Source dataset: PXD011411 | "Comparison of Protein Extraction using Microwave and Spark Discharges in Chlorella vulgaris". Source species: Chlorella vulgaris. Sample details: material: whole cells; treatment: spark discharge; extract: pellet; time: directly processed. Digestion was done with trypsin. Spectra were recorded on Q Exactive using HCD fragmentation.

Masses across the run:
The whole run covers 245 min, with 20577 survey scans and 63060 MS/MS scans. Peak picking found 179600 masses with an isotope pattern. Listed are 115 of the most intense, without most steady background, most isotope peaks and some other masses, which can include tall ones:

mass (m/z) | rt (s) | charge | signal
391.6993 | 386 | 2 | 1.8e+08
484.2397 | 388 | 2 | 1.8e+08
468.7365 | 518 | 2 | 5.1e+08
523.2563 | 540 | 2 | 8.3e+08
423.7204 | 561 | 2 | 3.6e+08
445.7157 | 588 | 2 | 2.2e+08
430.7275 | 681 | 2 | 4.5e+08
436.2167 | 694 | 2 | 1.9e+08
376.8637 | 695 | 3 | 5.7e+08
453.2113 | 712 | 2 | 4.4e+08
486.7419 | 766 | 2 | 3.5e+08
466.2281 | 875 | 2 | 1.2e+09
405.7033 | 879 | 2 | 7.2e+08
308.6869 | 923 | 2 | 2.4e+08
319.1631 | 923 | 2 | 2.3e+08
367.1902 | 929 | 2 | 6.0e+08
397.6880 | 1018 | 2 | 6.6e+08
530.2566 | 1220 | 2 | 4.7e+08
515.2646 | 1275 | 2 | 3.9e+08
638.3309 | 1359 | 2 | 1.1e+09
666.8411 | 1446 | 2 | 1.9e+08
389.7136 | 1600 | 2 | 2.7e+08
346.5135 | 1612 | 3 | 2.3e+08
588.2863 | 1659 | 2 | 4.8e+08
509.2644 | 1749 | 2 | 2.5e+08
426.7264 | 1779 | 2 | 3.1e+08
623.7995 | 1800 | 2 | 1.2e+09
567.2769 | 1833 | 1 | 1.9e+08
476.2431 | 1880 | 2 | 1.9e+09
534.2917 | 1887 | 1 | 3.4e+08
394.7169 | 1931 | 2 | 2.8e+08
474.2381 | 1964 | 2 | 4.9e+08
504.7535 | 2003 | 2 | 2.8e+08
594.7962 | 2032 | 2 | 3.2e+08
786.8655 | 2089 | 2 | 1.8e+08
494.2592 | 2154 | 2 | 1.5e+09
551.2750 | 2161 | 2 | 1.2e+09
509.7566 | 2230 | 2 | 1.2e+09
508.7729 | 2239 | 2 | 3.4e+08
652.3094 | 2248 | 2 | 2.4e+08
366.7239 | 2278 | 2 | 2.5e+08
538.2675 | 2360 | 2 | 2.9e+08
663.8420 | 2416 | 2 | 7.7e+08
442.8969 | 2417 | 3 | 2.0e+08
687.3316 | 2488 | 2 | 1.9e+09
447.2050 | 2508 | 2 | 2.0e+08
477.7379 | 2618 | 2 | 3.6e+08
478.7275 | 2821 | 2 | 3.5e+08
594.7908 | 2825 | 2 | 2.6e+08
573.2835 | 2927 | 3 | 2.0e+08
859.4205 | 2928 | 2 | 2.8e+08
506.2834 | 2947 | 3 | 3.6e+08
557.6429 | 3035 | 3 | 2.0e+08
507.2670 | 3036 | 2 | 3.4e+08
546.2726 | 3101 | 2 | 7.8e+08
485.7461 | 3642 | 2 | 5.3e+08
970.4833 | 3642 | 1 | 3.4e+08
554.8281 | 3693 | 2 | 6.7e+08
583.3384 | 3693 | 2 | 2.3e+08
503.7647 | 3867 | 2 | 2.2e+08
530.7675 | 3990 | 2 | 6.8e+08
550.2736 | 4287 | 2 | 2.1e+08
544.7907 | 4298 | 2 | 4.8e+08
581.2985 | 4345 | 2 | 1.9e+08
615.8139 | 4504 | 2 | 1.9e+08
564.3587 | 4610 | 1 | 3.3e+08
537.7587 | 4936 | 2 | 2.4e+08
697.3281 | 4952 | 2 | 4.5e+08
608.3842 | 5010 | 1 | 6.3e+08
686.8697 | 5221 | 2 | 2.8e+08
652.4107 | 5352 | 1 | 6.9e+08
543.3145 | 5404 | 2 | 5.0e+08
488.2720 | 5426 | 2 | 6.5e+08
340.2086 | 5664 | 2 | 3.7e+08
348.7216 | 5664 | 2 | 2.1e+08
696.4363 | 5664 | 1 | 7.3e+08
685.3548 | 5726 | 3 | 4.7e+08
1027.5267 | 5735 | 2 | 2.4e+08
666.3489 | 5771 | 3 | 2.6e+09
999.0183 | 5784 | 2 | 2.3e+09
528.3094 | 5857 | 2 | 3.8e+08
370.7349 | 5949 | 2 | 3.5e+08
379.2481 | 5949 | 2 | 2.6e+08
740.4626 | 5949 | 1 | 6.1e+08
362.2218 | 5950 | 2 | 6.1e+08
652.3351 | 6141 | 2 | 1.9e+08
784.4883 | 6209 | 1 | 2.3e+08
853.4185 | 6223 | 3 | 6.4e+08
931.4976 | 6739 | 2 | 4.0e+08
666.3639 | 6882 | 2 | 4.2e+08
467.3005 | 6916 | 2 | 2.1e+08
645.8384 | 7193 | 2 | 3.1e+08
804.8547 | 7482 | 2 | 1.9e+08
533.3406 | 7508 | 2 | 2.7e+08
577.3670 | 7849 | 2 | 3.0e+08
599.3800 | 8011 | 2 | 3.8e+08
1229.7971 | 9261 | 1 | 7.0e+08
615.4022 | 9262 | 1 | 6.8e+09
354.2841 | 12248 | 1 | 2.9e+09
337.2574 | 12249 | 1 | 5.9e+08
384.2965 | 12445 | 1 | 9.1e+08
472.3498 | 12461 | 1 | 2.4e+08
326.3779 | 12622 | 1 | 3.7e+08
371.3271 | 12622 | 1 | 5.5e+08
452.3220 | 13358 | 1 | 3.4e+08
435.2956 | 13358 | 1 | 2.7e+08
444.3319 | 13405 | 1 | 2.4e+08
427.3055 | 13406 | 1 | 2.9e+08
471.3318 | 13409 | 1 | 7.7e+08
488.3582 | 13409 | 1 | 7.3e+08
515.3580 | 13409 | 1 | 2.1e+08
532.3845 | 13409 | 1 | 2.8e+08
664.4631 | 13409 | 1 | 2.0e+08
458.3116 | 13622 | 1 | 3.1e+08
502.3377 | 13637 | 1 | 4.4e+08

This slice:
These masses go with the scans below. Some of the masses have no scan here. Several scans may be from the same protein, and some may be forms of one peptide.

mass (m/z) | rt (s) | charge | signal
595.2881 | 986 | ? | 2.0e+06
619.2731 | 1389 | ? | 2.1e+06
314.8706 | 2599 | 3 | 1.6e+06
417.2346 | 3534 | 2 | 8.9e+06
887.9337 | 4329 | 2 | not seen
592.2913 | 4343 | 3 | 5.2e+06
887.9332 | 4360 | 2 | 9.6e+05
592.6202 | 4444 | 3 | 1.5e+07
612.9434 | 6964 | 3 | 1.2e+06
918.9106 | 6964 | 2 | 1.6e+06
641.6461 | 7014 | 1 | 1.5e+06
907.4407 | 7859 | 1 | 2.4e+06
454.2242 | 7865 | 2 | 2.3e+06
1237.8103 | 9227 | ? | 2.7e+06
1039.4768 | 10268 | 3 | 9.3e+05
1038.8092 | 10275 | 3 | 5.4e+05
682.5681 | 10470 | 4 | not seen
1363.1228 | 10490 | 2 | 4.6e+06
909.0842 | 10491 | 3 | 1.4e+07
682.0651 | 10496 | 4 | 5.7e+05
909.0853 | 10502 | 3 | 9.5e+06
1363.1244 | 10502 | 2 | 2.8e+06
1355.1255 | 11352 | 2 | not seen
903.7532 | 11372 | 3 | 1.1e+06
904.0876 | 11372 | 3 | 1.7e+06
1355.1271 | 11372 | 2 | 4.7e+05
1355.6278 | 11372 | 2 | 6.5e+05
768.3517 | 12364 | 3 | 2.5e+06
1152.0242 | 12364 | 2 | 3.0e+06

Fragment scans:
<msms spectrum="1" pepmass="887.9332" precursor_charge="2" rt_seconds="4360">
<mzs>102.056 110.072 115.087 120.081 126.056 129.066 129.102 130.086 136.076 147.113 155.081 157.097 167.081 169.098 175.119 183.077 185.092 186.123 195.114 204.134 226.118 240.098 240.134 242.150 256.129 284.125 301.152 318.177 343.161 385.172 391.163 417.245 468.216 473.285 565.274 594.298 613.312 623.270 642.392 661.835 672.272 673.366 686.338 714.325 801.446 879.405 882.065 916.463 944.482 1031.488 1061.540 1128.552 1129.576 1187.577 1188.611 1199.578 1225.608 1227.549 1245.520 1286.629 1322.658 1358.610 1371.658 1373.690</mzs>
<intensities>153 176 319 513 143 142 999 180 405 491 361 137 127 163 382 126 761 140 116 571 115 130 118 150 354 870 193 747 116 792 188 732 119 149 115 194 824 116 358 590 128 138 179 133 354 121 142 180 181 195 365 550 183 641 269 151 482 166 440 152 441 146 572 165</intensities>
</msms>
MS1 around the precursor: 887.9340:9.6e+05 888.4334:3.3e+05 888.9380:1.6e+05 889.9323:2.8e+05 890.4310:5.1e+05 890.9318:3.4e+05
Identified fragments: 147.113 = y(1), 204.134 = y(2), 318.177 = y(3), 417.245 = y(4), 1061.540 = y(10), 391.163 = b(4), 714.325 = b(7), 1245.520 = b(12), 623.270 = b(12)++, 1358.610 = b(13), 129.102 = y(1)-H2O, 130.086 = y(1)-NH3, 186.123 = y(2)-H2O, 301.152 = y(3)-NH3, 1227.549 = b(12)-H2O, 879.405 = parent-NH3++, 343.161 = int(AGDV), 102.056 = E immonium, 110.072 = H immonium, 120.081 = F immonium
Assignment: FAGDVSHSEDSLIVNGK - 90%
From: Glyceraldehyde-3-phosphate dehydrogenase (D9Q98_008926, A0A9D4YTN3)

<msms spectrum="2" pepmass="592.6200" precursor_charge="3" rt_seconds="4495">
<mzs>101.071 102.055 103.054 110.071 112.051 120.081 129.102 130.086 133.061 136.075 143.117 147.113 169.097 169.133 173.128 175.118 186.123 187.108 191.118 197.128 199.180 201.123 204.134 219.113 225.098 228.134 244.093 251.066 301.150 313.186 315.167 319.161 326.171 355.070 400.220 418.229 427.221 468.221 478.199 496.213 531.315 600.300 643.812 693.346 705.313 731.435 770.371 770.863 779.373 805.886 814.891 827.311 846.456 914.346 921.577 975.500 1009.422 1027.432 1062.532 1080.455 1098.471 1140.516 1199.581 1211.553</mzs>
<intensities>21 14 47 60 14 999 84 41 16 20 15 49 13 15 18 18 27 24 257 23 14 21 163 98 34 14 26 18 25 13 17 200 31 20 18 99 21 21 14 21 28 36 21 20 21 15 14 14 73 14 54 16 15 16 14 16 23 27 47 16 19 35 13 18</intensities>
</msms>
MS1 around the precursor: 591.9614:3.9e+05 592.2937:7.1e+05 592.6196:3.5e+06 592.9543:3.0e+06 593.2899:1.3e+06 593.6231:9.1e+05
Against scan 1, the neutral mass is about 0.99 Da heavier. Recurring here: scan 1's y(1) and y(2). Moved by the same mass: that scan's y(3) to 319.161, y(4) to 418.229, y(10) to 1062.532.
Identified fragments: 147.113 = y(1), 204.134 = y(2), 319.161 = y(3), 418.229 = y(4), 531.315 = y(5), 731.435 = y(7), 846.456 = y(8), 975.500 = y(9), 1062.532 = y(10), 1199.581 = y(11), 600.300 = y(11)++, 643.812 = y(12)++, 693.346 = y(13)++, 779.373 = y(15)++, 814.891 = y(16)++, 219.113 = b(2), 129.102 = y(1)-H2O, 130.086 = y(1)-NH3, 186.123 = y(2)-H2O, 187.108 = y(2)-NH3, 301.150 = y(3)-H2O, 400.220 = y(4)-H2O, 770.371 = y(15)-H2O++, 770.863 = y(15)-NH3++, 805.886 = y(16)-H2O++, 191.118 = a(2), 173.128 = int(SL-CO), 201.123 = int(SL), 225.098 = int(SH), 244.093 = int(AGD), 102.055 = E immonium, 110.071 = H immonium, 120.081 = F immonium
Assignment: FAGDVSHSEDSLIVN(+0.98)GK - 99%
From: Glyceraldehyde-3-phosphate dehydrogenase (D9Q98_008926, A0A9D4YTN3)

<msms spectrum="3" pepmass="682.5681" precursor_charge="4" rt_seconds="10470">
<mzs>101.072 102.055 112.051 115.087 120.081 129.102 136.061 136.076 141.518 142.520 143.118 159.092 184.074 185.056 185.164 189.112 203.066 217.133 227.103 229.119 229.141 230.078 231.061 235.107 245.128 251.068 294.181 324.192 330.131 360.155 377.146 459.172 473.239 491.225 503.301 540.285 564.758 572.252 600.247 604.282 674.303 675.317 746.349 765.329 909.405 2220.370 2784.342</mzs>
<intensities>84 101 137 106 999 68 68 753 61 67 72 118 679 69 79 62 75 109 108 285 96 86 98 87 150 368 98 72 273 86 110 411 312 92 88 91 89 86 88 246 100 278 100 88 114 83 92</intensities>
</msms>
Identified fragments: 294.181 = y(2), 604.282 = y(4), 675.317 = y(5), 746.349 = y(6), 909.405 = y(7), 231.061 = b(2), 330.131 = b(3), 459.172 = b(4), 572.252 = b(5), 129.102 = y(1)-H2O, 540.285 = y(4)-CH4SO, 203.066 = a(2), 217.133 = int(PF-CO), 227.103 = int(PE), 229.119 = int(VE), 230.078 = int(ND), 235.107 = int(YA), 245.128 = int(PF), 360.155 = int(DPF), 377.146 = int(FND), 473.239 = int(DPFI), 102.055 = E immonium, 120.081 = F immonium, 136.076 = Y immonium
Assignment: DDVEIVAFNDPFIDPEYAAYM(+15.99)FK selected as M+2 - 90%
From: Glyceraldehyde-3-phosphate dehydrogenase (D9Q98_008926, A0A9D4YTN3)

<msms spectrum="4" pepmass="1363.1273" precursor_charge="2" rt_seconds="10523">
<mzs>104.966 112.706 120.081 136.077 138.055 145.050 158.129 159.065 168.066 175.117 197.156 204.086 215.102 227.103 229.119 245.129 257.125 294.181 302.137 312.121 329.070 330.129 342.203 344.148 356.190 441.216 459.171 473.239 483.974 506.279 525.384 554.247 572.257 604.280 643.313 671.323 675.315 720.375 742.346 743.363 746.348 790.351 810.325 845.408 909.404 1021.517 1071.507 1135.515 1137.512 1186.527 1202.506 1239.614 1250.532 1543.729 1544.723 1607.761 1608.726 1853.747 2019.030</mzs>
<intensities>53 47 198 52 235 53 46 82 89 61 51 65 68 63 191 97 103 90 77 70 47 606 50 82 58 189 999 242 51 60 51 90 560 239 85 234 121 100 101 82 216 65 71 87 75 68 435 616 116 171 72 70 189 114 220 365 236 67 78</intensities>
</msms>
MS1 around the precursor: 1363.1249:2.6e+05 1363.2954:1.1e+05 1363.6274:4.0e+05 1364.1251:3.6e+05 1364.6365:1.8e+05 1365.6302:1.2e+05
Identified fragments: 294.181 = y(2), 441.216 = y(3), 604.280 = y(4), 675.315 = y(5), 746.348 = y(6), 1135.515 = y(9), 1250.532 = y(10), 330.129 = b(3), 459.171 = b(4), 572.257 = b(5), 671.323 = b(6), 1071.507 = y(9)-CH4SO, 312.121 = b(3)-H2O, 554.247 = b(5)-H2O, 302.137 = a(3), 215.102 = int(DV), 227.103 = int(PE), 229.119 = int(VE), 245.129 = int(PF), 342.203 = int(VEI), 473.239 = int(DPFI), 120.081 = F immonium, 136.077 = Y immonium
Assignment: DDVEIVAFNDPFIDPEYAAYM(+15.99)FK - 99%
From: Glyceraldehyde-3-phosphate dehydrogenase (D9Q98_008926, A0A9D4YTN3)

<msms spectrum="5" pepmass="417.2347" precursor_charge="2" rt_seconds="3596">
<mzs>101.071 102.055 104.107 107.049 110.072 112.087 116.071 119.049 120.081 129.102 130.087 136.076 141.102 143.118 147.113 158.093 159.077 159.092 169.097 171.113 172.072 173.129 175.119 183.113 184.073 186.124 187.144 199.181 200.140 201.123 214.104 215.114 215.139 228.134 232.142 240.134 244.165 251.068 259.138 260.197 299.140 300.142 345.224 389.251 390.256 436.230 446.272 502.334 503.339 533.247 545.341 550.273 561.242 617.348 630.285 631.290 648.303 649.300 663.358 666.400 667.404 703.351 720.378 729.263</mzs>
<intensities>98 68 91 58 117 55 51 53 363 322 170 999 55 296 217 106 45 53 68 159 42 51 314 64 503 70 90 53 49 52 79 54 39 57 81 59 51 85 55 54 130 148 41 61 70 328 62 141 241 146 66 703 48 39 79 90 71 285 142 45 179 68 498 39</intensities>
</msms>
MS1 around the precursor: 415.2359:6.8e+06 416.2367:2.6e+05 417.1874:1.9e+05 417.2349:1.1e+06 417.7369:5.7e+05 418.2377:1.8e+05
Identified fragments: 175.119 = y(1), 232.142 = y(2), 436.230 = y(4), 550.273 = y(5), 663.358 = y(6), 720.378 = y(7), 171.113 = b(2), 158.093 = y(1)-NH3, 215.114 = y(2)-NH3, 533.247 = y(5)-NH3, 703.351 = y(7)-NH3, 143.118 = a(2), 112.087 = R-NH3 immonium, 120.081 = F immonium
Assignment: LGINGFGR - 95%
From: Glyceraldehyde-3-phosphate dehydrogenase (D9Q98_008926, A0A9D4YTN3)

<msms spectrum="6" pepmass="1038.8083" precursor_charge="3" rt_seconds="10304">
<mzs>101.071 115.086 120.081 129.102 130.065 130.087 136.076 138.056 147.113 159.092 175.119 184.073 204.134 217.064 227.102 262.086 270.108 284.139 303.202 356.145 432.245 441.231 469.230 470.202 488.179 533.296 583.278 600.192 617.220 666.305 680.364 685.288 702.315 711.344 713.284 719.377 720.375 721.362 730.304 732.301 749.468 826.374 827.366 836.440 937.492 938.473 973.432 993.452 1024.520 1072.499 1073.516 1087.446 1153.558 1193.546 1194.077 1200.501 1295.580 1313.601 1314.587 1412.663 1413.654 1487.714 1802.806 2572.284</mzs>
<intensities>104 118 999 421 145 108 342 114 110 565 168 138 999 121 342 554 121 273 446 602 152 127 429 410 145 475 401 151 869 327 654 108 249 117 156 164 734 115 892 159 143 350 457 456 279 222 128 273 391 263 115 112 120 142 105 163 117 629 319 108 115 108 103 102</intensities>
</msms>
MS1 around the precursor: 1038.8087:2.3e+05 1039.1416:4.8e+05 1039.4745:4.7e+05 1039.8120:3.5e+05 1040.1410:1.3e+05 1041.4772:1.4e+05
Identified fragments: 147.113 = y(1), 204.134 = y(2), 303.202 = y(3), 432.245 = y(4), 533.296 = y(5), 680.364 = y(6), 836.440 = y(8), 937.492 = y(9), 1024.520 = y(10), 1153.558 = y(11), 1313.601 = y(12), 1412.663 = y(13), 1802.806 = y(17), 262.086 = b(2), 488.179 = b(4), 617.220 = b(5), 730.304 = b(6), 827.366 = b(7), 129.102 = y(1)-H2O, 130.087 = y(1)-NH3, 600.192 = b(5)-NH3, 666.305 = b(6)-CH4SO, 713.284 = b(6)-NH3, 1295.580 = b(11)-NH3, 702.315 = a(6), 227.102 = int(PE), 284.139 = int(PW), 356.145 = int(PEE), 469.230 = int(PEEI), 470.202 = int(PWGE), 120.081 = F immonium, 159.092 = W immonium, 1413.654 = y(13) isotope
Assignment: M(+15.99)NPEEIPWGEIGADFVC(+57.02)ESTGVFTEVGK - 99%
From: Glyceraldehyde-3-phosphate dehydrogenase (D9Q98_008926, A0A9D4YTN3)

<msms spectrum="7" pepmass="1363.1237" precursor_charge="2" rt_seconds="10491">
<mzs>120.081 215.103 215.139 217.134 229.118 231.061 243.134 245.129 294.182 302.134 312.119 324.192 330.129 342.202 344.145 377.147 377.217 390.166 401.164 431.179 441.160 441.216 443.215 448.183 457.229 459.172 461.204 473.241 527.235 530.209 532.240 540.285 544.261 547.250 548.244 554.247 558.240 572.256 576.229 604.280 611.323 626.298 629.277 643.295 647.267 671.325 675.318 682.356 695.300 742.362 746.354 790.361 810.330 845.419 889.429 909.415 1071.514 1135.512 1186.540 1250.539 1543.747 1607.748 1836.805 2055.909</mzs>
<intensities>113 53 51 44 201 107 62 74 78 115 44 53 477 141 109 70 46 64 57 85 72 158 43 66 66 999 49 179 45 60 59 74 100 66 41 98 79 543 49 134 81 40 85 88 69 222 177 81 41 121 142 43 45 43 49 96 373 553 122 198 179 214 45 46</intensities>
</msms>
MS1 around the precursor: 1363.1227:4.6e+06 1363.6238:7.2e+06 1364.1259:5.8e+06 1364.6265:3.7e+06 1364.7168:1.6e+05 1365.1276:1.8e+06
Same precursor as scan 4. Recurring here: scan 4's b(6), y(2), y(3), y(4), y(5), y(6), y(9) and y(10).
Identified fragments: 294.182 = y(2), 441.216 = y(3), 604.280 = y(4), 675.318 = y(5), 746.354 = y(6), 909.415 = y(7), 1135.512 = y(9), 1250.539 = y(10), 1607.748 = y(13), 1836.805 = y(15), 231.061 = b(2), 330.129 = b(3), 459.172 = b(4), 572.256 = b(5), 671.325 = b(6), 742.362 = b(7), 889.429 = b(8), 377.217 = y(3)-CH4SO, 540.285 = y(4)-CH4SO, 682.356 = y(6)-CH4SO, 845.419 = y(7)-CH4SO, 1071.514 = y(9)-CH4SO, 1186.540 = y(10)-CH4SO, 1543.747 = y(13)-CH4SO, 312.119 = b(3)-H2O, 441.160 = b(4)-H2O, 554.247 = b(5)-H2O, 302.134 = a(3), 431.179 = a(4), 544.261 = a(5), 215.103 = int(DV), 215.139 = int(EI-CO), 217.134 = int(PF-CO), 229.118 = int(VE), 243.134 = int(EI), 245.129 = int(PF), 324.192 = int(VEI-H2O), 342.202 = int(VEI), 344.145 = int(DVE), 377.147 = int(FND), 390.166 = int(PEY), 448.183 = int(AFND), 457.229 = int(DVEI), 461.204 = int(PEYA), 473.241 = int(DPFI), 532.240 = int(PEYAA), 695.300 = int(PEYAAY), 120.081 = F immonium
Assignment: DDVEIVAFNDPFIDPEYAAYM(+15.99)FK - 99%
From: Glyceraldehyde-3-phosphate dehydrogenase (D9Q98_008926, A0A9D4YTN3)

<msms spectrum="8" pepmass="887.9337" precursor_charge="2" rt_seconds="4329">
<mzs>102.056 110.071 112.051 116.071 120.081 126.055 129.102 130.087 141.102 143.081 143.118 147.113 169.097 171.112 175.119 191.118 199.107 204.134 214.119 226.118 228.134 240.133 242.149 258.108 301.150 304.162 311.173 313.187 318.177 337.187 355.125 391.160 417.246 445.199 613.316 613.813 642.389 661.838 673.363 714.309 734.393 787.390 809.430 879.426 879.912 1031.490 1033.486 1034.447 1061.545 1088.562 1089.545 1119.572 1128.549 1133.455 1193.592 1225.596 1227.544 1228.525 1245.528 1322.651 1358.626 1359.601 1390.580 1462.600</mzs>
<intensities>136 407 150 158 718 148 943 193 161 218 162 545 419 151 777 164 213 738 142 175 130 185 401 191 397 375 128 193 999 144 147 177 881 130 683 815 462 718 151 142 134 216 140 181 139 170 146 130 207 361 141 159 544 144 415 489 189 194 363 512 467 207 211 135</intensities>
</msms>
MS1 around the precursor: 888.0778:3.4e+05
Same precursor as scan 1. Recurring here: that scan's b(7), b(12), b(13), y(1), y(2), y(3), y(4) and y(10).
Identified fragments: 147.113 = y(1), 204.134 = y(2), 318.177 = y(3), 417.246 = y(4), 1061.545 = y(10), 391.160 = b(4), 714.309 = b(7), 1245.528 = b(12), 1358.626 = b(13), 129.102 = y(1)-H2O, 130.087 = y(1)-NH3, 301.150 = y(3)-NH3, 1227.544 = b(12)-H2O, 191.118 = a(2), 879.426 = parent-NH3++, 102.056 = E immonium, 110.071 = H immonium, 120.081 = F immonium
Assignment: FAGDVSHSEDSLIVNGK - 90%
From: Glyceraldehyde-3-phosphate dehydrogenase (D9Q98_008926, A0A9D4YTN3)

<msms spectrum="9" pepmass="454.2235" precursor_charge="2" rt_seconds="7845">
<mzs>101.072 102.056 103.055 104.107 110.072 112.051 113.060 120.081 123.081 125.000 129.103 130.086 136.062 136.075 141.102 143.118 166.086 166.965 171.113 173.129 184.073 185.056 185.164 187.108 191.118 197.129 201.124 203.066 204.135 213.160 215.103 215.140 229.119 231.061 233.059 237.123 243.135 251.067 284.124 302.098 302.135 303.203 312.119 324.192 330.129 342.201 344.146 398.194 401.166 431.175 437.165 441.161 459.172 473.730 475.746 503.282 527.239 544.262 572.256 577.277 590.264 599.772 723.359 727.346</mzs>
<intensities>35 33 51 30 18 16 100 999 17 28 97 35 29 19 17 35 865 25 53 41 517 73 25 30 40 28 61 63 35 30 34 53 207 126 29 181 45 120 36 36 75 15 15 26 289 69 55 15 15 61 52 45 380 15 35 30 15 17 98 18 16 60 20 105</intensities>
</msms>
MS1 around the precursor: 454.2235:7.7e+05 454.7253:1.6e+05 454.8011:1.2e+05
Compared with scan 7, this peptide measures about 1817.80 Da lighter. Recurring here: scan 7's b(2), b(3), b(4) and b(5).
Identified fragments: 166.086 = y(1), 237.123 = y(2), 231.061 = b(2), 330.129 = b(3), 459.172 = b(4), 572.256 = b(5), 312.119 = b(3)-H2O, 441.161 = b(4)-H2O, 203.066 = a(2), 302.135 = a(3), 431.175 = a(4), 544.262 = a(5), 143.118 = int(VA-CO), 171.113 = int(VA), 185.164 = int(IV-CO), 187.108 = int(DV-CO), 201.124 = int(VE-CO), 213.160 = int(IV), 215.103 = int(DV), 215.140 = int(EI-CO), 229.119 = int(VE), 243.135 = int(EI), 324.192 = int(VEI-H2O), 342.201 = int(VEI), 344.146 = int(DVE), 102.056 = E immonium, 120.081 = F immonium
Assignment: DDVEIVAF - 99%
From: Glyceraldehyde-3-phosphate dehydrogenase (D9Q98_008926, A0A9D4YTN3)

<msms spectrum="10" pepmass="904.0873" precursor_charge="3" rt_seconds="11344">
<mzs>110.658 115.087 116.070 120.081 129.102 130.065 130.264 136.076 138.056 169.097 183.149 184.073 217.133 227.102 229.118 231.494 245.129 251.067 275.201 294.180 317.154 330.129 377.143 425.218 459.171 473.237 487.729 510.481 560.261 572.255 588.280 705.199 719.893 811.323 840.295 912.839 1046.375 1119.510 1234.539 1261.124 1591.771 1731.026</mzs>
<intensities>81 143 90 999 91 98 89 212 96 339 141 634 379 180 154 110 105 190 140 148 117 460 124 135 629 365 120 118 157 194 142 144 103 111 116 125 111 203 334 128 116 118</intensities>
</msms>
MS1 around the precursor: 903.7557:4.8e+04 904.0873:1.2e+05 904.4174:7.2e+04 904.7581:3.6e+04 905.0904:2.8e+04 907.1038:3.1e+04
Identified fragments: 294.180 = y(2), 425.218 = y(3), 588.280 = y(4), 1119.510 = y(9), 560.261 = y(9)++, 1234.539 = y(10), 330.129 = b(3), 459.171 = b(4), 572.255 = b(5), 129.102 = y(1)-H2O, 217.133 = int(PF-CO), 227.102 = int(PE), 229.118 = int(VE), 245.129 = int(PF), 377.143 = int(FND), 473.237 = int(DPFI), 120.081 = F immonium, 136.076 = Y immonium
Assignment: DDVEIVAFNDPFIDPEYAAYMFK selected as M+1 - 90%
From: Glyceraldehyde-3-phosphate dehydrogenase (D9Q98_008926, A0A9D4YTN3)

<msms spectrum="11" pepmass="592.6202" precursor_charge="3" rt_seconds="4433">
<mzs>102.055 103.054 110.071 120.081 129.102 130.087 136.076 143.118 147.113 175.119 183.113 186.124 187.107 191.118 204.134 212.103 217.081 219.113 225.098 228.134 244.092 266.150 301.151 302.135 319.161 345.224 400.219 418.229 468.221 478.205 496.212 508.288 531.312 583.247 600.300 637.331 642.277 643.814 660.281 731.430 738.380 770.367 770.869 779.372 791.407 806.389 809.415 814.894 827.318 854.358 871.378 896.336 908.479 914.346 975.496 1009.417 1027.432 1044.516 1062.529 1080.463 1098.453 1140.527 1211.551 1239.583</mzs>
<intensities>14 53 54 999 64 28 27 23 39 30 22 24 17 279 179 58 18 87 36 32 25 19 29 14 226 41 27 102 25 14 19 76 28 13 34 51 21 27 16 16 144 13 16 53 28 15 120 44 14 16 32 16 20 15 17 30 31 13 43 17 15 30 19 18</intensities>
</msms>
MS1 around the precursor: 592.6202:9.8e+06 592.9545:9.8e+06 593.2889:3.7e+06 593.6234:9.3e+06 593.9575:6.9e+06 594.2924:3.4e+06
The same precursor as scan 2. The peaks in common include scan 2's y(5), y(7), y(9), y(10), y(11)++, y(12)++, y(15)++ and y(16)++.
Identified fragments: 147.113 = y(1), 204.134 = y(2), 319.161 = y(3), 418.229 = y(4), 531.312 = y(5), 731.430 = y(7), 975.496 = y(9), 1062.529 = y(10), 600.300 = y(11)++, 643.814 = y(12)++, 779.372 = y(15)++, 814.894 = y(16)++, 219.113 = b(2), 129.102 = y(1)-H2O, 130.087 = y(1)-NH3, 186.124 = y(2)-H2O, 187.107 = y(2)-NH3, 301.151 = y(3)-H2O, 302.135 = y(3)-NH3, 400.219 = y(4)-H2O, 1044.516 = y(10)-H2O, 770.367 = y(15)-H2O++, 191.118 = a(2), 217.081 = int(SE), 225.098 = int(SH), 244.092 = int(AGD), 102.055 = E immonium, 110.071 = H immonium, 120.081 = F immonium, 770.869 = y(15)-H2O++ isotope
Assignment: FAGDVSHSEDSLIVN(+0.98)GK - 99%
From: Glyceraldehyde-3-phosphate dehydrogenase (D9Q98_008926, A0A9D4YTN3)

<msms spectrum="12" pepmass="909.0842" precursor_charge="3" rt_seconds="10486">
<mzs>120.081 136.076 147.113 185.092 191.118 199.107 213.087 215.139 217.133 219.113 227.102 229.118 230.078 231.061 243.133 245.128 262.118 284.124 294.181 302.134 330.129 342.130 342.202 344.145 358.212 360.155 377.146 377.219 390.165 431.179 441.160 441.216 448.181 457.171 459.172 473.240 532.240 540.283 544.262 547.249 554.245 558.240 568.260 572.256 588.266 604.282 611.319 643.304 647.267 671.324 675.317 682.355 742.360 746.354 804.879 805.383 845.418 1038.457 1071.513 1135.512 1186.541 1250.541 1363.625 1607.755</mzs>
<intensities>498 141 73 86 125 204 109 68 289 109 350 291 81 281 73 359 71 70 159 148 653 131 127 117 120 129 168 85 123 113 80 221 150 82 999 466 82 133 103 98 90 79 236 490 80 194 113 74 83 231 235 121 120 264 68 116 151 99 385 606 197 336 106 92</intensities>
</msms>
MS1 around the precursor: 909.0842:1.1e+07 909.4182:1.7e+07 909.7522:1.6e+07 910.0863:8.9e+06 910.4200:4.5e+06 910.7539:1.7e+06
Same neutral mass as scan 7, in a different charge state and at about the same time. Shared peaks include that scan's y(2), y(3), y(4), y(5), y(6), y(9), y(10) and y(13).
Identified fragments: 147.113 = y(1), 294.181 = y(2), 441.216 = y(3), 604.282 = y(4), 675.317 = y(5), 746.354 = y(6), 1038.457 = y(8), 1135.512 = y(9), 568.260 = y(9)++, 1250.541 = y(10), 1363.625 = y(11), 1607.755 = y(13), 231.061 = b(2), 330.129 = b(3), 459.172 = b(4), 572.256 = b(5), 671.324 = b(6), 742.360 = b(7), 377.219 = y(3)-CH4SO, 540.283 = y(4)-CH4SO, 611.319 = y(5)-CH4SO, 682.355 = y(6)-CH4SO, 845.418 = y(7)-CH4SO, 1071.513 = y(9)-CH4SO, 1186.541 = y(10)-CH4SO, 441.160 = b(4)-H2O, 554.245 = b(5)-H2O, 302.134 = a(3), 431.179 = a(4), 544.262 = a(5), 185.092 = int(DP-CO), 191.118 = int(AF-CO), 199.107 = int(PE-CO), 213.087 = int(DP), 215.139 = int(EI-CO), 217.133 = int(PF-CO), 219.113 = int(AF), 227.102 = int(PE), 229.118 = int(VE), 230.078 = int(ND), 243.133 = int(EI), 245.128 = int(PF), 262.118 = int(FN), 342.130 = int(DPE), 342.202 = int(VEI), 344.145 = int(DVE), 358.212 = int(PFI), 360.155 = int(DPF), 377.146 = int(FND), 390.165 = int(PEY), 448.181 = int(AFND), 473.240 = int(DPFI), 532.240 = int(PEYAA), 120.081 = F immonium, 136.076 = Y immonium
Assignment: DDVEIVAFNDPFIDPEYAAYM(+15.99)FK - 99%
From: Glyceraldehyde-3-phosphate dehydrogenase (D9Q98_008926, A0A9D4YTN3)

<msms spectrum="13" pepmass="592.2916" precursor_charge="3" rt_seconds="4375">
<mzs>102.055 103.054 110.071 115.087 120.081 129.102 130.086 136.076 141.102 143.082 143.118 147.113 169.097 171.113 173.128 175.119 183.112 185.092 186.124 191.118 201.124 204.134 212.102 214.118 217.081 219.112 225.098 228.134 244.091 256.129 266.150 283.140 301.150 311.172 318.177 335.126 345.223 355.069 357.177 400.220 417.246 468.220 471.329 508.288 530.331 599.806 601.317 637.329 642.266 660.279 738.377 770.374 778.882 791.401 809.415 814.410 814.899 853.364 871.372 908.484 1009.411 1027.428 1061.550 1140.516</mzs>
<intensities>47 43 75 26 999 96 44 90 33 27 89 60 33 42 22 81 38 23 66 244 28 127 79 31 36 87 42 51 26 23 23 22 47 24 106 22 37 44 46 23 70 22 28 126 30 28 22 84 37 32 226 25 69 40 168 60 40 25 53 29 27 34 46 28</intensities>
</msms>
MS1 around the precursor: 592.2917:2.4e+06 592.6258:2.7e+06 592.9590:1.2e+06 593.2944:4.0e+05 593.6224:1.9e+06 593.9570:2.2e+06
The same neutral mass as scan 8, at another charge. Shared peaks include that scan's y(1), y(2), y(3), y(4) and y(10).
Identified fragments: 147.113 = y(1), 204.134 = y(2), 318.177 = y(3), 417.246 = y(4), 530.331 = y(5), 1061.550 = y(10), 599.806 = y(11)++, 778.882 = y(15)++, 814.410 = y(16)++, 219.112 = b(2), 129.102 = y(1)-H2O, 130.086 = y(1)-NH3, 186.124 = y(2)-H2O, 301.150 = y(3)-NH3, 400.220 = y(4)-NH3, 770.374 = y(15)-NH3++, 191.118 = a(2), 173.128 = int(SL-CO), 183.112 = int(SL-H2O), 201.124 = int(SL), 214.118 = int(VN), 217.081 = int(SE), 225.098 = int(SH), 244.091 = int(AGD), 102.055 = E immonium, 110.071 = H immonium, 120.081 = F immonium
Assignment: FAGDVSHSEDSLIVNGK - 99%
From: Glyceraldehyde-3-phosphate dehydrogenase (D9Q98_008926, A0A9D4YTN3)

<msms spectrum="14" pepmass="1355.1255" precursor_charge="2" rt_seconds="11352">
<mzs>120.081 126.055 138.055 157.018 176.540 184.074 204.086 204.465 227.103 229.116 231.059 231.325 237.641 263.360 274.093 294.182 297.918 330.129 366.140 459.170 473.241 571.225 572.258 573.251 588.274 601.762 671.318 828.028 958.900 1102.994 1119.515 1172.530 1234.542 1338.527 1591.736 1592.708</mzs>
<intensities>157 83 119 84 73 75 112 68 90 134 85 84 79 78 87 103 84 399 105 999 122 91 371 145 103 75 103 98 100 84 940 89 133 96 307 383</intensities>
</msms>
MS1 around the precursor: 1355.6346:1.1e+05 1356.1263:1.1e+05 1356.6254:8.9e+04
Compared with scan 12, this peptide measures about 15.99 Da lighter. The peaks in common include scan 12's b(2), b(3), b(4), b(5), b(6) and y(2). Moved by the same mass: scan 12's y(4) to 588.274, y(9) to 1119.515, y(10) to 1234.542, y(13) to 1591.736.
Identified fragments: 294.182 = y(2), 588.274 = y(4), 1119.515 = y(9), 1234.542 = y(10), 1591.736 = y(13), 231.059 = b(2), 330.129 = b(3), 459.170 = b(4), 572.258 = b(5), 671.318 = b(6), 227.103 = int(PE), 229.116 = int(VE), 473.241 = int(DPFI), 120.081 = F immonium
Assignment: DDVEIVAFNDPFIDPEYAAYMFK - 90%
From: Glyceraldehyde-3-phosphate dehydrogenase (D9Q98_008926, A0A9D4YTN3)

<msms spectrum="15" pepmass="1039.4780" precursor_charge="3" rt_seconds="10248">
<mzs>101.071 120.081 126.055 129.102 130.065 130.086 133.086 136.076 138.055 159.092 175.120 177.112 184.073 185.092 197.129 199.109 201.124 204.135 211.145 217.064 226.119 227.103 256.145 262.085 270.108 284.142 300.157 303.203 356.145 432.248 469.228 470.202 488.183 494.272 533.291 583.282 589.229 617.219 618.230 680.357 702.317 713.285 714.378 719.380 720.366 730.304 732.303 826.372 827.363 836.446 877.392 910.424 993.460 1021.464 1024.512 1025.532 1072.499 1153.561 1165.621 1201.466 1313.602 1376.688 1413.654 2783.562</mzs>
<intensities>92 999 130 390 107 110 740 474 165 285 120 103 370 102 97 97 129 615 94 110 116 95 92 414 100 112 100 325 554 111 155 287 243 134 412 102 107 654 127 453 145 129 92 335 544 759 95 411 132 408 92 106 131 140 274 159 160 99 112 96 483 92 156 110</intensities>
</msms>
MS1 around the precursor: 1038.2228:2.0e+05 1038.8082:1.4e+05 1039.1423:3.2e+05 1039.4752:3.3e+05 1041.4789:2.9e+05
Identified fragments: 204.135 = y(2), 303.203 = y(3), 432.248 = y(4), 533.291 = y(5), 680.357 = y(6), 836.446 = y(8), 1024.512 = y(10), 1153.561 = y(11), 1313.602 = y(12), 262.085 = b(2), 488.183 = b(4), 617.219 = b(5), 730.304 = b(6), 827.363 = b(7), 129.102 = y(1)-H2O, 130.086 = y(1)-NH3, 713.285 = b(6)-NH3, 589.229 = a(5), 211.145 = int(IP), 227.103 = int(PE), 300.157 = int(GEI), 356.145 = int(PEE), 469.228 = int(PEEI), 470.202 = int(PWGE), 583.282 = int(PWGEI), 120.081 = F immonium, 159.092 = W immonium
Assignment: M(+15.99)NPEEIPWGEIGADFVC(+57.02)ESTGVFTEVGK selected as M+2 - 99%
From: Glyceraldehyde-3-phosphate dehydrogenase (D9Q98_008926, A0A9D4YTN3)

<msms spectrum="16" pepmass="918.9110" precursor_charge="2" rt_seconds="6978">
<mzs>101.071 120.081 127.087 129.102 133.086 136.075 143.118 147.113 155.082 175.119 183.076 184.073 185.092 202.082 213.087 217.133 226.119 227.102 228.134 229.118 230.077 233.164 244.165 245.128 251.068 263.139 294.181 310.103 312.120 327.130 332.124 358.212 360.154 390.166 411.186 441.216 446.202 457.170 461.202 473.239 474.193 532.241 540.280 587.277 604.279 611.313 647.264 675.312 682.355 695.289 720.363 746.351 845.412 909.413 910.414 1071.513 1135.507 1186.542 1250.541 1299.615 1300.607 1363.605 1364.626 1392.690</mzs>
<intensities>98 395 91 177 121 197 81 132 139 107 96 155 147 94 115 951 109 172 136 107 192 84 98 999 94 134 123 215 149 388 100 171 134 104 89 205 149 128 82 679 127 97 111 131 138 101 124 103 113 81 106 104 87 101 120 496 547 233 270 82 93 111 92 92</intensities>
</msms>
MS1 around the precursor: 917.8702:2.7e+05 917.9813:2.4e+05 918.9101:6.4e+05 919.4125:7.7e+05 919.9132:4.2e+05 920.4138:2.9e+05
Against scan 12, this peptide measures about 888.42 Da lighter. The peaks in common include scan 12's y(2), y(3), y(4), y(5), y(6), y(9), y(10) and y(11).
Identified fragments: 147.113 = y(1), 294.181 = y(2), 441.216 = y(3), 604.279 = y(4), 675.312 = y(5), 746.351 = y(6), 909.413 = y(7), 1135.507 = y(9), 1250.541 = y(10), 1363.605 = y(11), 230.077 = b(2), 327.130 = b(3), 474.193 = b(4), 587.277 = b(5), 129.102 = y(1)-H2O, 540.280 = y(4)-CH4SO, 611.313 = y(5)-CH4SO, 682.355 = y(6)-CH4SO, 845.412 = y(7)-CH4SO, 1071.513 = y(9)-CH4SO, 1186.542 = y(10)-CH4SO, 1299.615 = y(11)-CH4SO, 310.103 = b(3)-NH3, 457.170 = b(4)-NH3, 202.082 = a(2), 446.202 = a(4), 358.212 = int(PFI), 360.154 = int(DPF), 390.166 = int(PEY), 461.202 = int(PEYA), 473.239 = int(DPFI), 532.241 = int(PEYAA), 120.081 = F immonium, 136.075 = Y immonium, 1300.607 = y(11)-CH4SO isotope
Assignment: NDPFIDPEYAAYM(+15.99)FK - 99%
From: Glyceraldehyde-3-phosphate dehydrogenase (D9Q98_008926, A0A9D4YTN3)

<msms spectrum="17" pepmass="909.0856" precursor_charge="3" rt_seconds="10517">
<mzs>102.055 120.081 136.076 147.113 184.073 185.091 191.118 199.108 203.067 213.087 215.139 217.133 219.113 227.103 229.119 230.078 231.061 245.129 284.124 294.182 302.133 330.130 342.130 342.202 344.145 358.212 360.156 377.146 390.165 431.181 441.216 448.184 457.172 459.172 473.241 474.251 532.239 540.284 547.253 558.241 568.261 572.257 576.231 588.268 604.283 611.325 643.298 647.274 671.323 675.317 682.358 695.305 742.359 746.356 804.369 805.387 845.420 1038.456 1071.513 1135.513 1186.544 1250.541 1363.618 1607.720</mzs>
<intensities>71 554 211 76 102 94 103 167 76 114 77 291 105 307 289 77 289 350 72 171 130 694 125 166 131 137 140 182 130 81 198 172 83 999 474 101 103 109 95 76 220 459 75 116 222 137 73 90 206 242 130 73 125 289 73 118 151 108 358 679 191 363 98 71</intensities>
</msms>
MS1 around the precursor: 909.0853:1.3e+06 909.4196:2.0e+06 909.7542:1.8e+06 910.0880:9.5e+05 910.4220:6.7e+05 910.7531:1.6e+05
The same neutral mass as scan 7, in a different charge state and at about the same time. Shared peaks include scan 7's b(7), y(2), y(3), y(4), y(5), y(6), y(9) and y(10).
Identified fragments: 147.113 = y(1), 294.182 = y(2), 441.216 = y(3), 604.283 = y(4), 675.317 = y(5), 746.356 = y(6), 1038.456 = y(8), 1135.513 = y(9), 568.261 = y(9)++, 1250.541 = y(10), 1363.618 = y(11), 804.369 = y(13)++, 231.061 = b(2), 330.130 = b(3), 459.172 = b(4), 572.257 = b(5), 671.323 = b(6), 742.359 = b(7), 540.284 = y(4)-CH4SO, 682.358 = y(6)-CH4SO, 845.420 = y(7)-CH4SO, 1071.513 = y(9)-CH4SO, 1186.544 = y(10)-CH4SO, 203.067 = a(2), 302.133 = a(3), 431.181 = a(4), 185.091 = int(DP-CO), 191.118 = int(AF-CO), 199.108 = int(PE-CO), 213.087 = int(DP), 217.133 = int(PF-CO), 219.113 = int(AF), 227.103 = int(PE), 229.119 = int(VE), 230.078 = int(ND), 245.129 = int(PF), 342.130 = int(DPE), 342.202 = int(VEI), 344.145 = int(DVE), 358.212 = int(PFI), 360.156 = int(DPF), 377.146 = int(FND), 390.165 = int(PEY), 448.184 = int(AFND), 473.241 = int(DPFI), 532.239 = int(PEYAA), 695.305 = int(PEYAAY), 102.055 = E immonium, 120.081 = F immonium, 136.076 = Y immonium
Assignment: DDVEIVAFNDPFIDPEYAAYM(+15.99)FK - 99%
From: Glyceraldehyde-3-phosphate dehydrogenase (D9Q98_008926, A0A9D4YTN3)

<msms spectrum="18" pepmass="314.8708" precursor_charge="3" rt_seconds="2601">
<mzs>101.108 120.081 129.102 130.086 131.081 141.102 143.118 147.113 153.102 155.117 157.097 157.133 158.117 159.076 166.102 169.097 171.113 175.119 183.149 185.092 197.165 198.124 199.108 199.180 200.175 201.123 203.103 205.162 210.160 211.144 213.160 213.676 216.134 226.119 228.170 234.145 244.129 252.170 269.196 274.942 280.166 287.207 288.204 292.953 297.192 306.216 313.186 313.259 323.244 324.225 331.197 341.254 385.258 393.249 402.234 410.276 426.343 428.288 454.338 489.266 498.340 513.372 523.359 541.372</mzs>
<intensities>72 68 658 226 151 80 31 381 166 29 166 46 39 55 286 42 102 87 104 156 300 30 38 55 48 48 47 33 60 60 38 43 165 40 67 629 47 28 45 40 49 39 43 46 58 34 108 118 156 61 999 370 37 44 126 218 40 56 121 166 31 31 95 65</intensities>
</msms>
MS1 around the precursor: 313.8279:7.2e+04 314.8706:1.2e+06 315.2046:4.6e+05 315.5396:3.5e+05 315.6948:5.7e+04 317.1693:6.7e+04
Identified fragments: 147.113 = y(1), 234.145 = y(2), 331.197 = y(3), 166.102 = y(3)++, 402.234 = y(4), 489.266 = y(5), 228.170 = b(2), 341.254 = b(3), 454.338 = b(4), 541.372 = b(5), 129.102 = y(1)-H2O, 130.086 = y(1)-NH3, 216.134 = y(2)-H2O, 313.186 = y(3)-H2O, 157.097 = y(3)-H2O++, 210.160 = b(2)-H2O, 211.144 = b(2)-NH3, 323.244 = b(3)-H2O, 324.225 = b(3)-NH3, 523.359 = b(5)-H2O, 101.108 = a(1), 200.175 = a(2), 313.259 = a(3), 426.343 = a(4), 513.372 = a(5), 131.081 = int(SA-CO), 141.102 = int(AP-CO), 159.076 = int(SA), 169.097 = int(AP), 185.092 = int(PS), 201.123 = int(IS), 213.160 = int(VI)
Assignment: KVIISAPSK - 99%
From: Glyceraldehyde-3-phosphate dehydrogenase (D9Q98_008926, A0A9D4YTN3)

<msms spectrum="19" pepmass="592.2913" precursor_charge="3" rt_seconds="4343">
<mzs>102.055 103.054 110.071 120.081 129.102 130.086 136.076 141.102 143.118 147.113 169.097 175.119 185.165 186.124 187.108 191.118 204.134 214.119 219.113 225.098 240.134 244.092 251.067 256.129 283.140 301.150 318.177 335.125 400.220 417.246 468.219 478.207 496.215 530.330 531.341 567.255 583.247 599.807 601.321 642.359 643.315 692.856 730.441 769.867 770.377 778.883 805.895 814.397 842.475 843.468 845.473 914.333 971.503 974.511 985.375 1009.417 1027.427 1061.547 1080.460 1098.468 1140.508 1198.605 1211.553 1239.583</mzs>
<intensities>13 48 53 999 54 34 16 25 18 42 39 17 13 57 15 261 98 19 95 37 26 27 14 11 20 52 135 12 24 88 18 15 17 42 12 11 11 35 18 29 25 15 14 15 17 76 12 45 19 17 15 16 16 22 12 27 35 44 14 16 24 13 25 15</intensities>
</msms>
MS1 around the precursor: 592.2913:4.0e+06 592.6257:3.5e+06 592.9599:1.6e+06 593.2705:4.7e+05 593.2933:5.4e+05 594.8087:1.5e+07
The same neutral mass as scan 1, in a different charge state and at about the same time. Recurring here: scan 1's y(1), y(2), y(3), y(4) and y(10).
Identified fragments: 147.113 = y(1), 204.134 = y(2), 318.177 = y(3), 417.246 = y(4), 530.330 = y(5), 730.441 = y(7), 845.473 = y(8), 974.511 = y(9), 1061.547 = y(10), 1198.605 = y(11), 599.807 = y(11)++, 692.856 = y(13)++, 778.883 = y(15)++, 814.397 = y(16)++, 219.113 = b(2), 129.102 = y(1)-H2O, 130.086 = y(1)-NH3, 186.124 = y(2)-H2O, 187.108 = y(2)-NH3, 301.150 = y(3)-NH3, 400.220 = y(4)-NH3, 191.118 = a(2), 214.119 = int(VN), 225.098 = int(SH), 244.092 = int(AGD), 102.055 = E immonium, 110.071 = H immonium, 120.081 = F immonium
Assignment: FAGDVSHSEDSLIVNGK - 99%
From: Glyceraldehyde-3-phosphate dehydrogenase (D9Q98_008926, A0A9D4YTN3)

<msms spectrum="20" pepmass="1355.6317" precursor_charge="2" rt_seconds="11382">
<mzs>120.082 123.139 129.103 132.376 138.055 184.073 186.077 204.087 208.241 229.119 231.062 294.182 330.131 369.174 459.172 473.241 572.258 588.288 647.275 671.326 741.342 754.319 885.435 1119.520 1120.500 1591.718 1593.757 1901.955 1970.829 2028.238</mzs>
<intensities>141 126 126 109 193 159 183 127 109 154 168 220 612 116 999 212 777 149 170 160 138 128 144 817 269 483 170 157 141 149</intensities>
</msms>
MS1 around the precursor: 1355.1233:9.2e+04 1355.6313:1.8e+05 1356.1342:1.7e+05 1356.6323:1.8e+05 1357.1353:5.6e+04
Identified fragments: 294.182 = y(2), 588.288 = y(4), 1119.520 = y(9), 231.062 = b(2), 330.131 = b(3), 459.172 = b(4), 572.258 = b(5), 671.326 = b(6), 129.103 = y(1)-H2O, 229.119 = int(VE), 473.241 = int(DPFI), 120.082 = F immonium
Assignment: DDVEIVAFNDPFIDPEYAAYMFK selected as M+1 - 85% / something unlisted - 15%
From: Glyceraldehyde-3-phosphate dehydrogenase (D9Q98_008926, A0A9D4YTN3)

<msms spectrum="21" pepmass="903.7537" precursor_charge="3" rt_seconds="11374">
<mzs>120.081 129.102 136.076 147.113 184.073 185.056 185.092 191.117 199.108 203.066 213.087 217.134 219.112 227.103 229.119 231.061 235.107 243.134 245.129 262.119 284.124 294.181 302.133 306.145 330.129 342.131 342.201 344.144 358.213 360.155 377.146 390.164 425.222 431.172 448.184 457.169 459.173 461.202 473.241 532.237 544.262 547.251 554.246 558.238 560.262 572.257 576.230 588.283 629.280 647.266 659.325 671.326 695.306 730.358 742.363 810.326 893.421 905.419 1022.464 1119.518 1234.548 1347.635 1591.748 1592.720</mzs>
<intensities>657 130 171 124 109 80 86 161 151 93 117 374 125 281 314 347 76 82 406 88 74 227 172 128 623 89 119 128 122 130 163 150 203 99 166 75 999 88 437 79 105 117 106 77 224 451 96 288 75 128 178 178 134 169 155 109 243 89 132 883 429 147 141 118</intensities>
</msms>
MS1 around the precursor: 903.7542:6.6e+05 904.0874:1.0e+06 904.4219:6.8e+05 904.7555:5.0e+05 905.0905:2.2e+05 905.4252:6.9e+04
Same neutral mass as scan 14, in a different charge state and at about the same time. The peaks in common include scan 14's b(4), b(5), b(6), y(2), y(4), y(9), y(10) and y(13).
Identified fragments: 147.113 = y(1), 294.181 = y(2), 425.222 = y(3), 588.283 = y(4), 659.325 = y(5), 730.358 = y(6), 893.421 = y(7), 1022.464 = y(8), 1119.518 = y(9), 560.262 = y(9)++, 1234.548 = y(10), 1347.635 = y(11), 1591.748 = y(13), 231.061 = b(2), 330.129 = b(3), 459.173 = b(4), 572.257 = b(5), 671.326 = b(6), 742.363 = b(7), 129.102 = y(1)-H2O, 554.246 = b(5)-H2O, 203.066 = a(2), 302.133 = a(3), 544.262 = a(5), 185.092 = int(DP-CO), 191.117 = int(AF-CO), 199.108 = int(PE-CO), 213.087 = int(DP), 217.134 = int(PF-CO), 219.112 = int(AF), 227.103 = int(PE), 229.119 = int(VE), 235.107 = int(YA), 243.134 = int(EI), 245.129 = int(PF), 262.119 = int(FN), 306.145 = int(YAA), 342.131 = int(DPE), 342.201 = int(VEI), 344.144 = int(DVE), 358.213 = int(PFI), 360.155 = int(DPF), 377.146 = int(FND), 390.164 = int(PEY), 448.184 = int(AFND), 461.202 = int(PEYA), 473.241 = int(DPFI), 532.237 = int(PEYAA), 695.306 = int(PEYAAY), 120.081 = F immonium, 136.076 = Y immonium
Assignment: DDVEIVAFNDPFIDPEYAAYMFK - 99%
From: Glyceraldehyde-3-phosphate dehydrogenase (D9Q98_008926, A0A9D4YTN3)

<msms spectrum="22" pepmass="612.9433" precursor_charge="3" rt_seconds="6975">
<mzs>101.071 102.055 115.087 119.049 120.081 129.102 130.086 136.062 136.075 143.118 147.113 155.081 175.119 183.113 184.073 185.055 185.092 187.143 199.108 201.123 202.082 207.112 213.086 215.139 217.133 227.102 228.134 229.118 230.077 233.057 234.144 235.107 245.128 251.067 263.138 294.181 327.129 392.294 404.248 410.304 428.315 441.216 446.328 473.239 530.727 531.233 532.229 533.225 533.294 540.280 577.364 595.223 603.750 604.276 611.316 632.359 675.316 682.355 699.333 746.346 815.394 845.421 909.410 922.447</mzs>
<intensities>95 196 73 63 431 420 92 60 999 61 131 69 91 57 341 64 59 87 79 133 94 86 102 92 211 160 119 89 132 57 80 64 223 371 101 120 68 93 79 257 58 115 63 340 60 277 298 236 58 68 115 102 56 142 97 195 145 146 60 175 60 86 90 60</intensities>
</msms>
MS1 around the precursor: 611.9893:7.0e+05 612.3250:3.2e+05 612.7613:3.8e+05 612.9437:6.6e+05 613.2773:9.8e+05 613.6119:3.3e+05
Same neutral mass as scan 16, at another charge and at about the same time. The peaks in common include scan 16's b(3), y(1), y(2), y(3), y(4), y(5), y(6) and y(7).
Identified fragments: 147.113 = y(1), 294.181 = y(2), 441.216 = y(3), 604.276 = y(4), 675.316 = y(5), 746.346 = y(6), 909.410 = y(7), 230.077 = b(2), 327.129 = b(3), 129.102 = y(1)-H2O, 130.086 = y(1)-NH3, 540.280 = y(4)-CH4SO, 611.316 = y(5)-CH4SO, 682.355 = y(6)-CH4SO, 845.421 = y(7)-CH4SO, 202.082 = a(2), 473.239 = int(DPFI), 699.333 = int(PFIDPE), 102.055 = E immonium, 120.081 = F immonium, 136.075 = Y immonium
Assignment: NDPFIDPEYAAYM(+15.99)FK - 99%
From: Glyceraldehyde-3-phosphate dehydrogenase (D9Q98_008926, A0A9D4YTN3)

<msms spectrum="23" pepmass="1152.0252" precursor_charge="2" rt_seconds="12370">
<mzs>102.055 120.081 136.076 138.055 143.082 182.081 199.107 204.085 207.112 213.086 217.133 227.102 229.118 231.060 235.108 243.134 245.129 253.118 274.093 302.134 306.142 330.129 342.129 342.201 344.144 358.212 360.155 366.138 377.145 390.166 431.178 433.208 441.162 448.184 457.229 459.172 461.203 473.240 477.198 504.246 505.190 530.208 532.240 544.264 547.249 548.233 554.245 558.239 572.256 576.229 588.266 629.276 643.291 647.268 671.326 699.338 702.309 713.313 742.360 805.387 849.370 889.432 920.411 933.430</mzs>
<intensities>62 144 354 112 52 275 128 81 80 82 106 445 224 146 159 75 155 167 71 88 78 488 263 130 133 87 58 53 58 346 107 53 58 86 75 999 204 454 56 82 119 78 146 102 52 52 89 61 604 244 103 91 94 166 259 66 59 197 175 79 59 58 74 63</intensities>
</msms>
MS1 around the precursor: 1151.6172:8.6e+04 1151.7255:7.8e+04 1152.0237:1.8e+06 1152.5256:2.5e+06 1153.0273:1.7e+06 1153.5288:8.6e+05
Against scan 14, the neutral mass is about 406.20 Da lighter. Shared peaks include that scan's b(2), b(3), b(4), b(5) and b(6). Moved by the same mass: scan 14's y(9) to 713.313 (y(6) here).
Identified fragments: 182.081 = y(1), 253.118 = y(2), 713.313 = y(6), 231.060 = b(2), 330.129 = b(3), 459.172 = b(4), 572.256 = b(5), 671.326 = b(6), 742.360 = b(7), 889.432 = b(8), 235.108 = y(2)-H2O, 306.142 = y(3)-H2O, 441.162 = b(4)-H2O, 554.245 = b(5)-H2O, 302.134 = a(3), 431.178 = a(4), 544.264 = a(5), 143.082 = int(AA), 199.107 = int(PE-CO), 213.086 = int(DP), 217.133 = int(PF-CO), 227.102 = int(PE), 229.118 = int(VE), 243.134 = int(EI), 245.129 = int(PF), 342.129 = int(DPE), 342.201 = int(VEI), 344.144 = int(DVE), 358.212 = int(PFI), 360.155 = int(DPF), 377.145 = int(FND), 390.166 = int(PEY), 448.184 = int(AFND), 457.229 = int(DVEI), 461.203 = int(PEYA), 473.240 = int(DPFI), 505.190 = int(DPEY), 532.240 = int(PEYAA), 699.338 = int(PFIDPE), 102.055 = E immonium, 120.081 = F immonium, 136.076 = Y immonium
Assignment: DDVEIVAFNDPFIDPEYAAY - 99%
From: Glyceraldehyde-3-phosphate dehydrogenase (D9Q98_008926, A0A9D4YTN3)

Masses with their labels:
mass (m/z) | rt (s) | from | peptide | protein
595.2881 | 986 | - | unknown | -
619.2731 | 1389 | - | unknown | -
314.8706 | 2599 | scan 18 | KVIISAPSK | Glyceraldehyde-3-phosphate dehydrogenase (A0A9D4YTN3)
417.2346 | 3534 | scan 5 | LGINGFGR | Glyceraldehyde-3-phosphate dehydrogenase (A0A9D4YTN3)
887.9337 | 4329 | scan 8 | FAGDVSHSEDSLIVNGK | Glyceraldehyde-3-phosphate dehydrogenase (A0A9D4YTN3)
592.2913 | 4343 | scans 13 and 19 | FAGDVSHSEDSLIVNGK | Glyceraldehyde-3-phosphate dehydrogenase (A0A9D4YTN3)
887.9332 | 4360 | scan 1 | FAGDVSHSEDSLIVNGK | Glyceraldehyde-3-phosphate dehydrogenase (A0A9D4YTN3)
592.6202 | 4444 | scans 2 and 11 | FAGDVSHSEDSLIVN(+0.98)GK | Glyceraldehyde-3-phosphate dehydrogenase (A0A9D4YTN3)
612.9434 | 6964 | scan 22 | NDPFIDPEYAAYM(+15.99)FK | Glyceraldehyde-3-phosphate dehydrogenase (A0A9D4YTN3)
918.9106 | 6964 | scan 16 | NDPFIDPEYAAYM(+15.99)FK | Glyceraldehyde-3-phosphate dehydrogenase (A0A9D4YTN3)
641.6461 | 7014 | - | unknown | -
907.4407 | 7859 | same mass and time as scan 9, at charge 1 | DDVEIVAF | Glyceraldehyde-3-phosphate dehydrogenase (A0A9D4YTN3)
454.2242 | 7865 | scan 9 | DDVEIVAF | Glyceraldehyde-3-phosphate dehydrogenase (A0A9D4YTN3)
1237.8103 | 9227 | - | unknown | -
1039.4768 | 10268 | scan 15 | M(+15.99)NPEEIPWGEIGADFVC(+57.02)ESTGVFTEVGK selected as M+2 | Glyceraldehyde-3-phosphate dehydrogenase (A0A9D4YTN3)
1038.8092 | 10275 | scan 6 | M(+15.99)NPEEIPWGEIGADFVC(+57.02)ESTGVFTEVGK | Glyceraldehyde-3-phosphate dehydrogenase (A0A9D4YTN3)
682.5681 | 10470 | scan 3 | DDVEIVAFNDPFIDPEYAAYM(+15.99)FK selected as M+2 | Glyceraldehyde-3-phosphate dehydrogenase (A0A9D4YTN3)
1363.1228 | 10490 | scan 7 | DDVEIVAFNDPFIDPEYAAYM(+15.99)FK | Glyceraldehyde-3-phosphate dehydrogenase (A0A9D4YTN3)
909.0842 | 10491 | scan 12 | DDVEIVAFNDPFIDPEYAAYM(+15.99)FK | Glyceraldehyde-3-phosphate dehydrogenase (A0A9D4YTN3)
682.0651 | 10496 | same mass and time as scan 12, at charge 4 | DDVEIVAFNDPFIDPEYAAYM(+15.99)FK | Glyceraldehyde-3-phosphate dehydrogenase (A0A9D4YTN3)
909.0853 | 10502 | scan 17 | DDVEIVAFNDPFIDPEYAAYM(+15.99)FK | Glyceraldehyde-3-phosphate dehydrogenase (A0A9D4YTN3)
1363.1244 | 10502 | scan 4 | DDVEIVAFNDPFIDPEYAAYM(+15.99)FK | Glyceraldehyde-3-phosphate dehydrogenase (A0A9D4YTN3)
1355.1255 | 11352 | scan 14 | DDVEIVAFNDPFIDPEYAAYMFK | Glyceraldehyde-3-phosphate dehydrogenase (A0A9D4YTN3)
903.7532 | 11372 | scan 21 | DDVEIVAFNDPFIDPEYAAYMFK | Glyceraldehyde-3-phosphate dehydrogenase (A0A9D4YTN3)
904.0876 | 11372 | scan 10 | DDVEIVAFNDPFIDPEYAAYMFK selected as M+1 | Glyceraldehyde-3-phosphate dehydrogenase (A0A9D4YTN3)
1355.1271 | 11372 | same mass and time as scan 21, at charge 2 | DDVEIVAFNDPFIDPEYAAYMFK | Glyceraldehyde-3-phosphate dehydrogenase (A0A9D4YTN3)
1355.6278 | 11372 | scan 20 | DDVEIVAFNDPFIDPEYAAYMFK selected as M+1 | Glyceraldehyde-3-phosphate dehydrogenase (A0A9D4YTN3)
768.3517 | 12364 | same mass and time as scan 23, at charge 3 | DDVEIVAFNDPFIDPEYAAY | Glyceraldehyde-3-phosphate dehydrogenase (A0A9D4YTN3)
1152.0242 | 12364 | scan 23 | DDVEIVAFNDPFIDPEYAAY | Glyceraldehyde-3-phosphate dehydrogenase (A0A9D4YTN3)

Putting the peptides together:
- Scans 1, 2, 3, 4, 5, 6, 7, 8, 9, 10, 11, 12, 13, 14, 15, 16, 17, 18, 19, 20, 21, 22 and 23: 8 peptides of Glyceraldehyde-3-phosphate dehydrogenase (D9Q98_008926, A0A9D4YTN3). These scans cover residues 6-13, 26-48, 56-72, 80-107 and 118-126 of its 337 residues.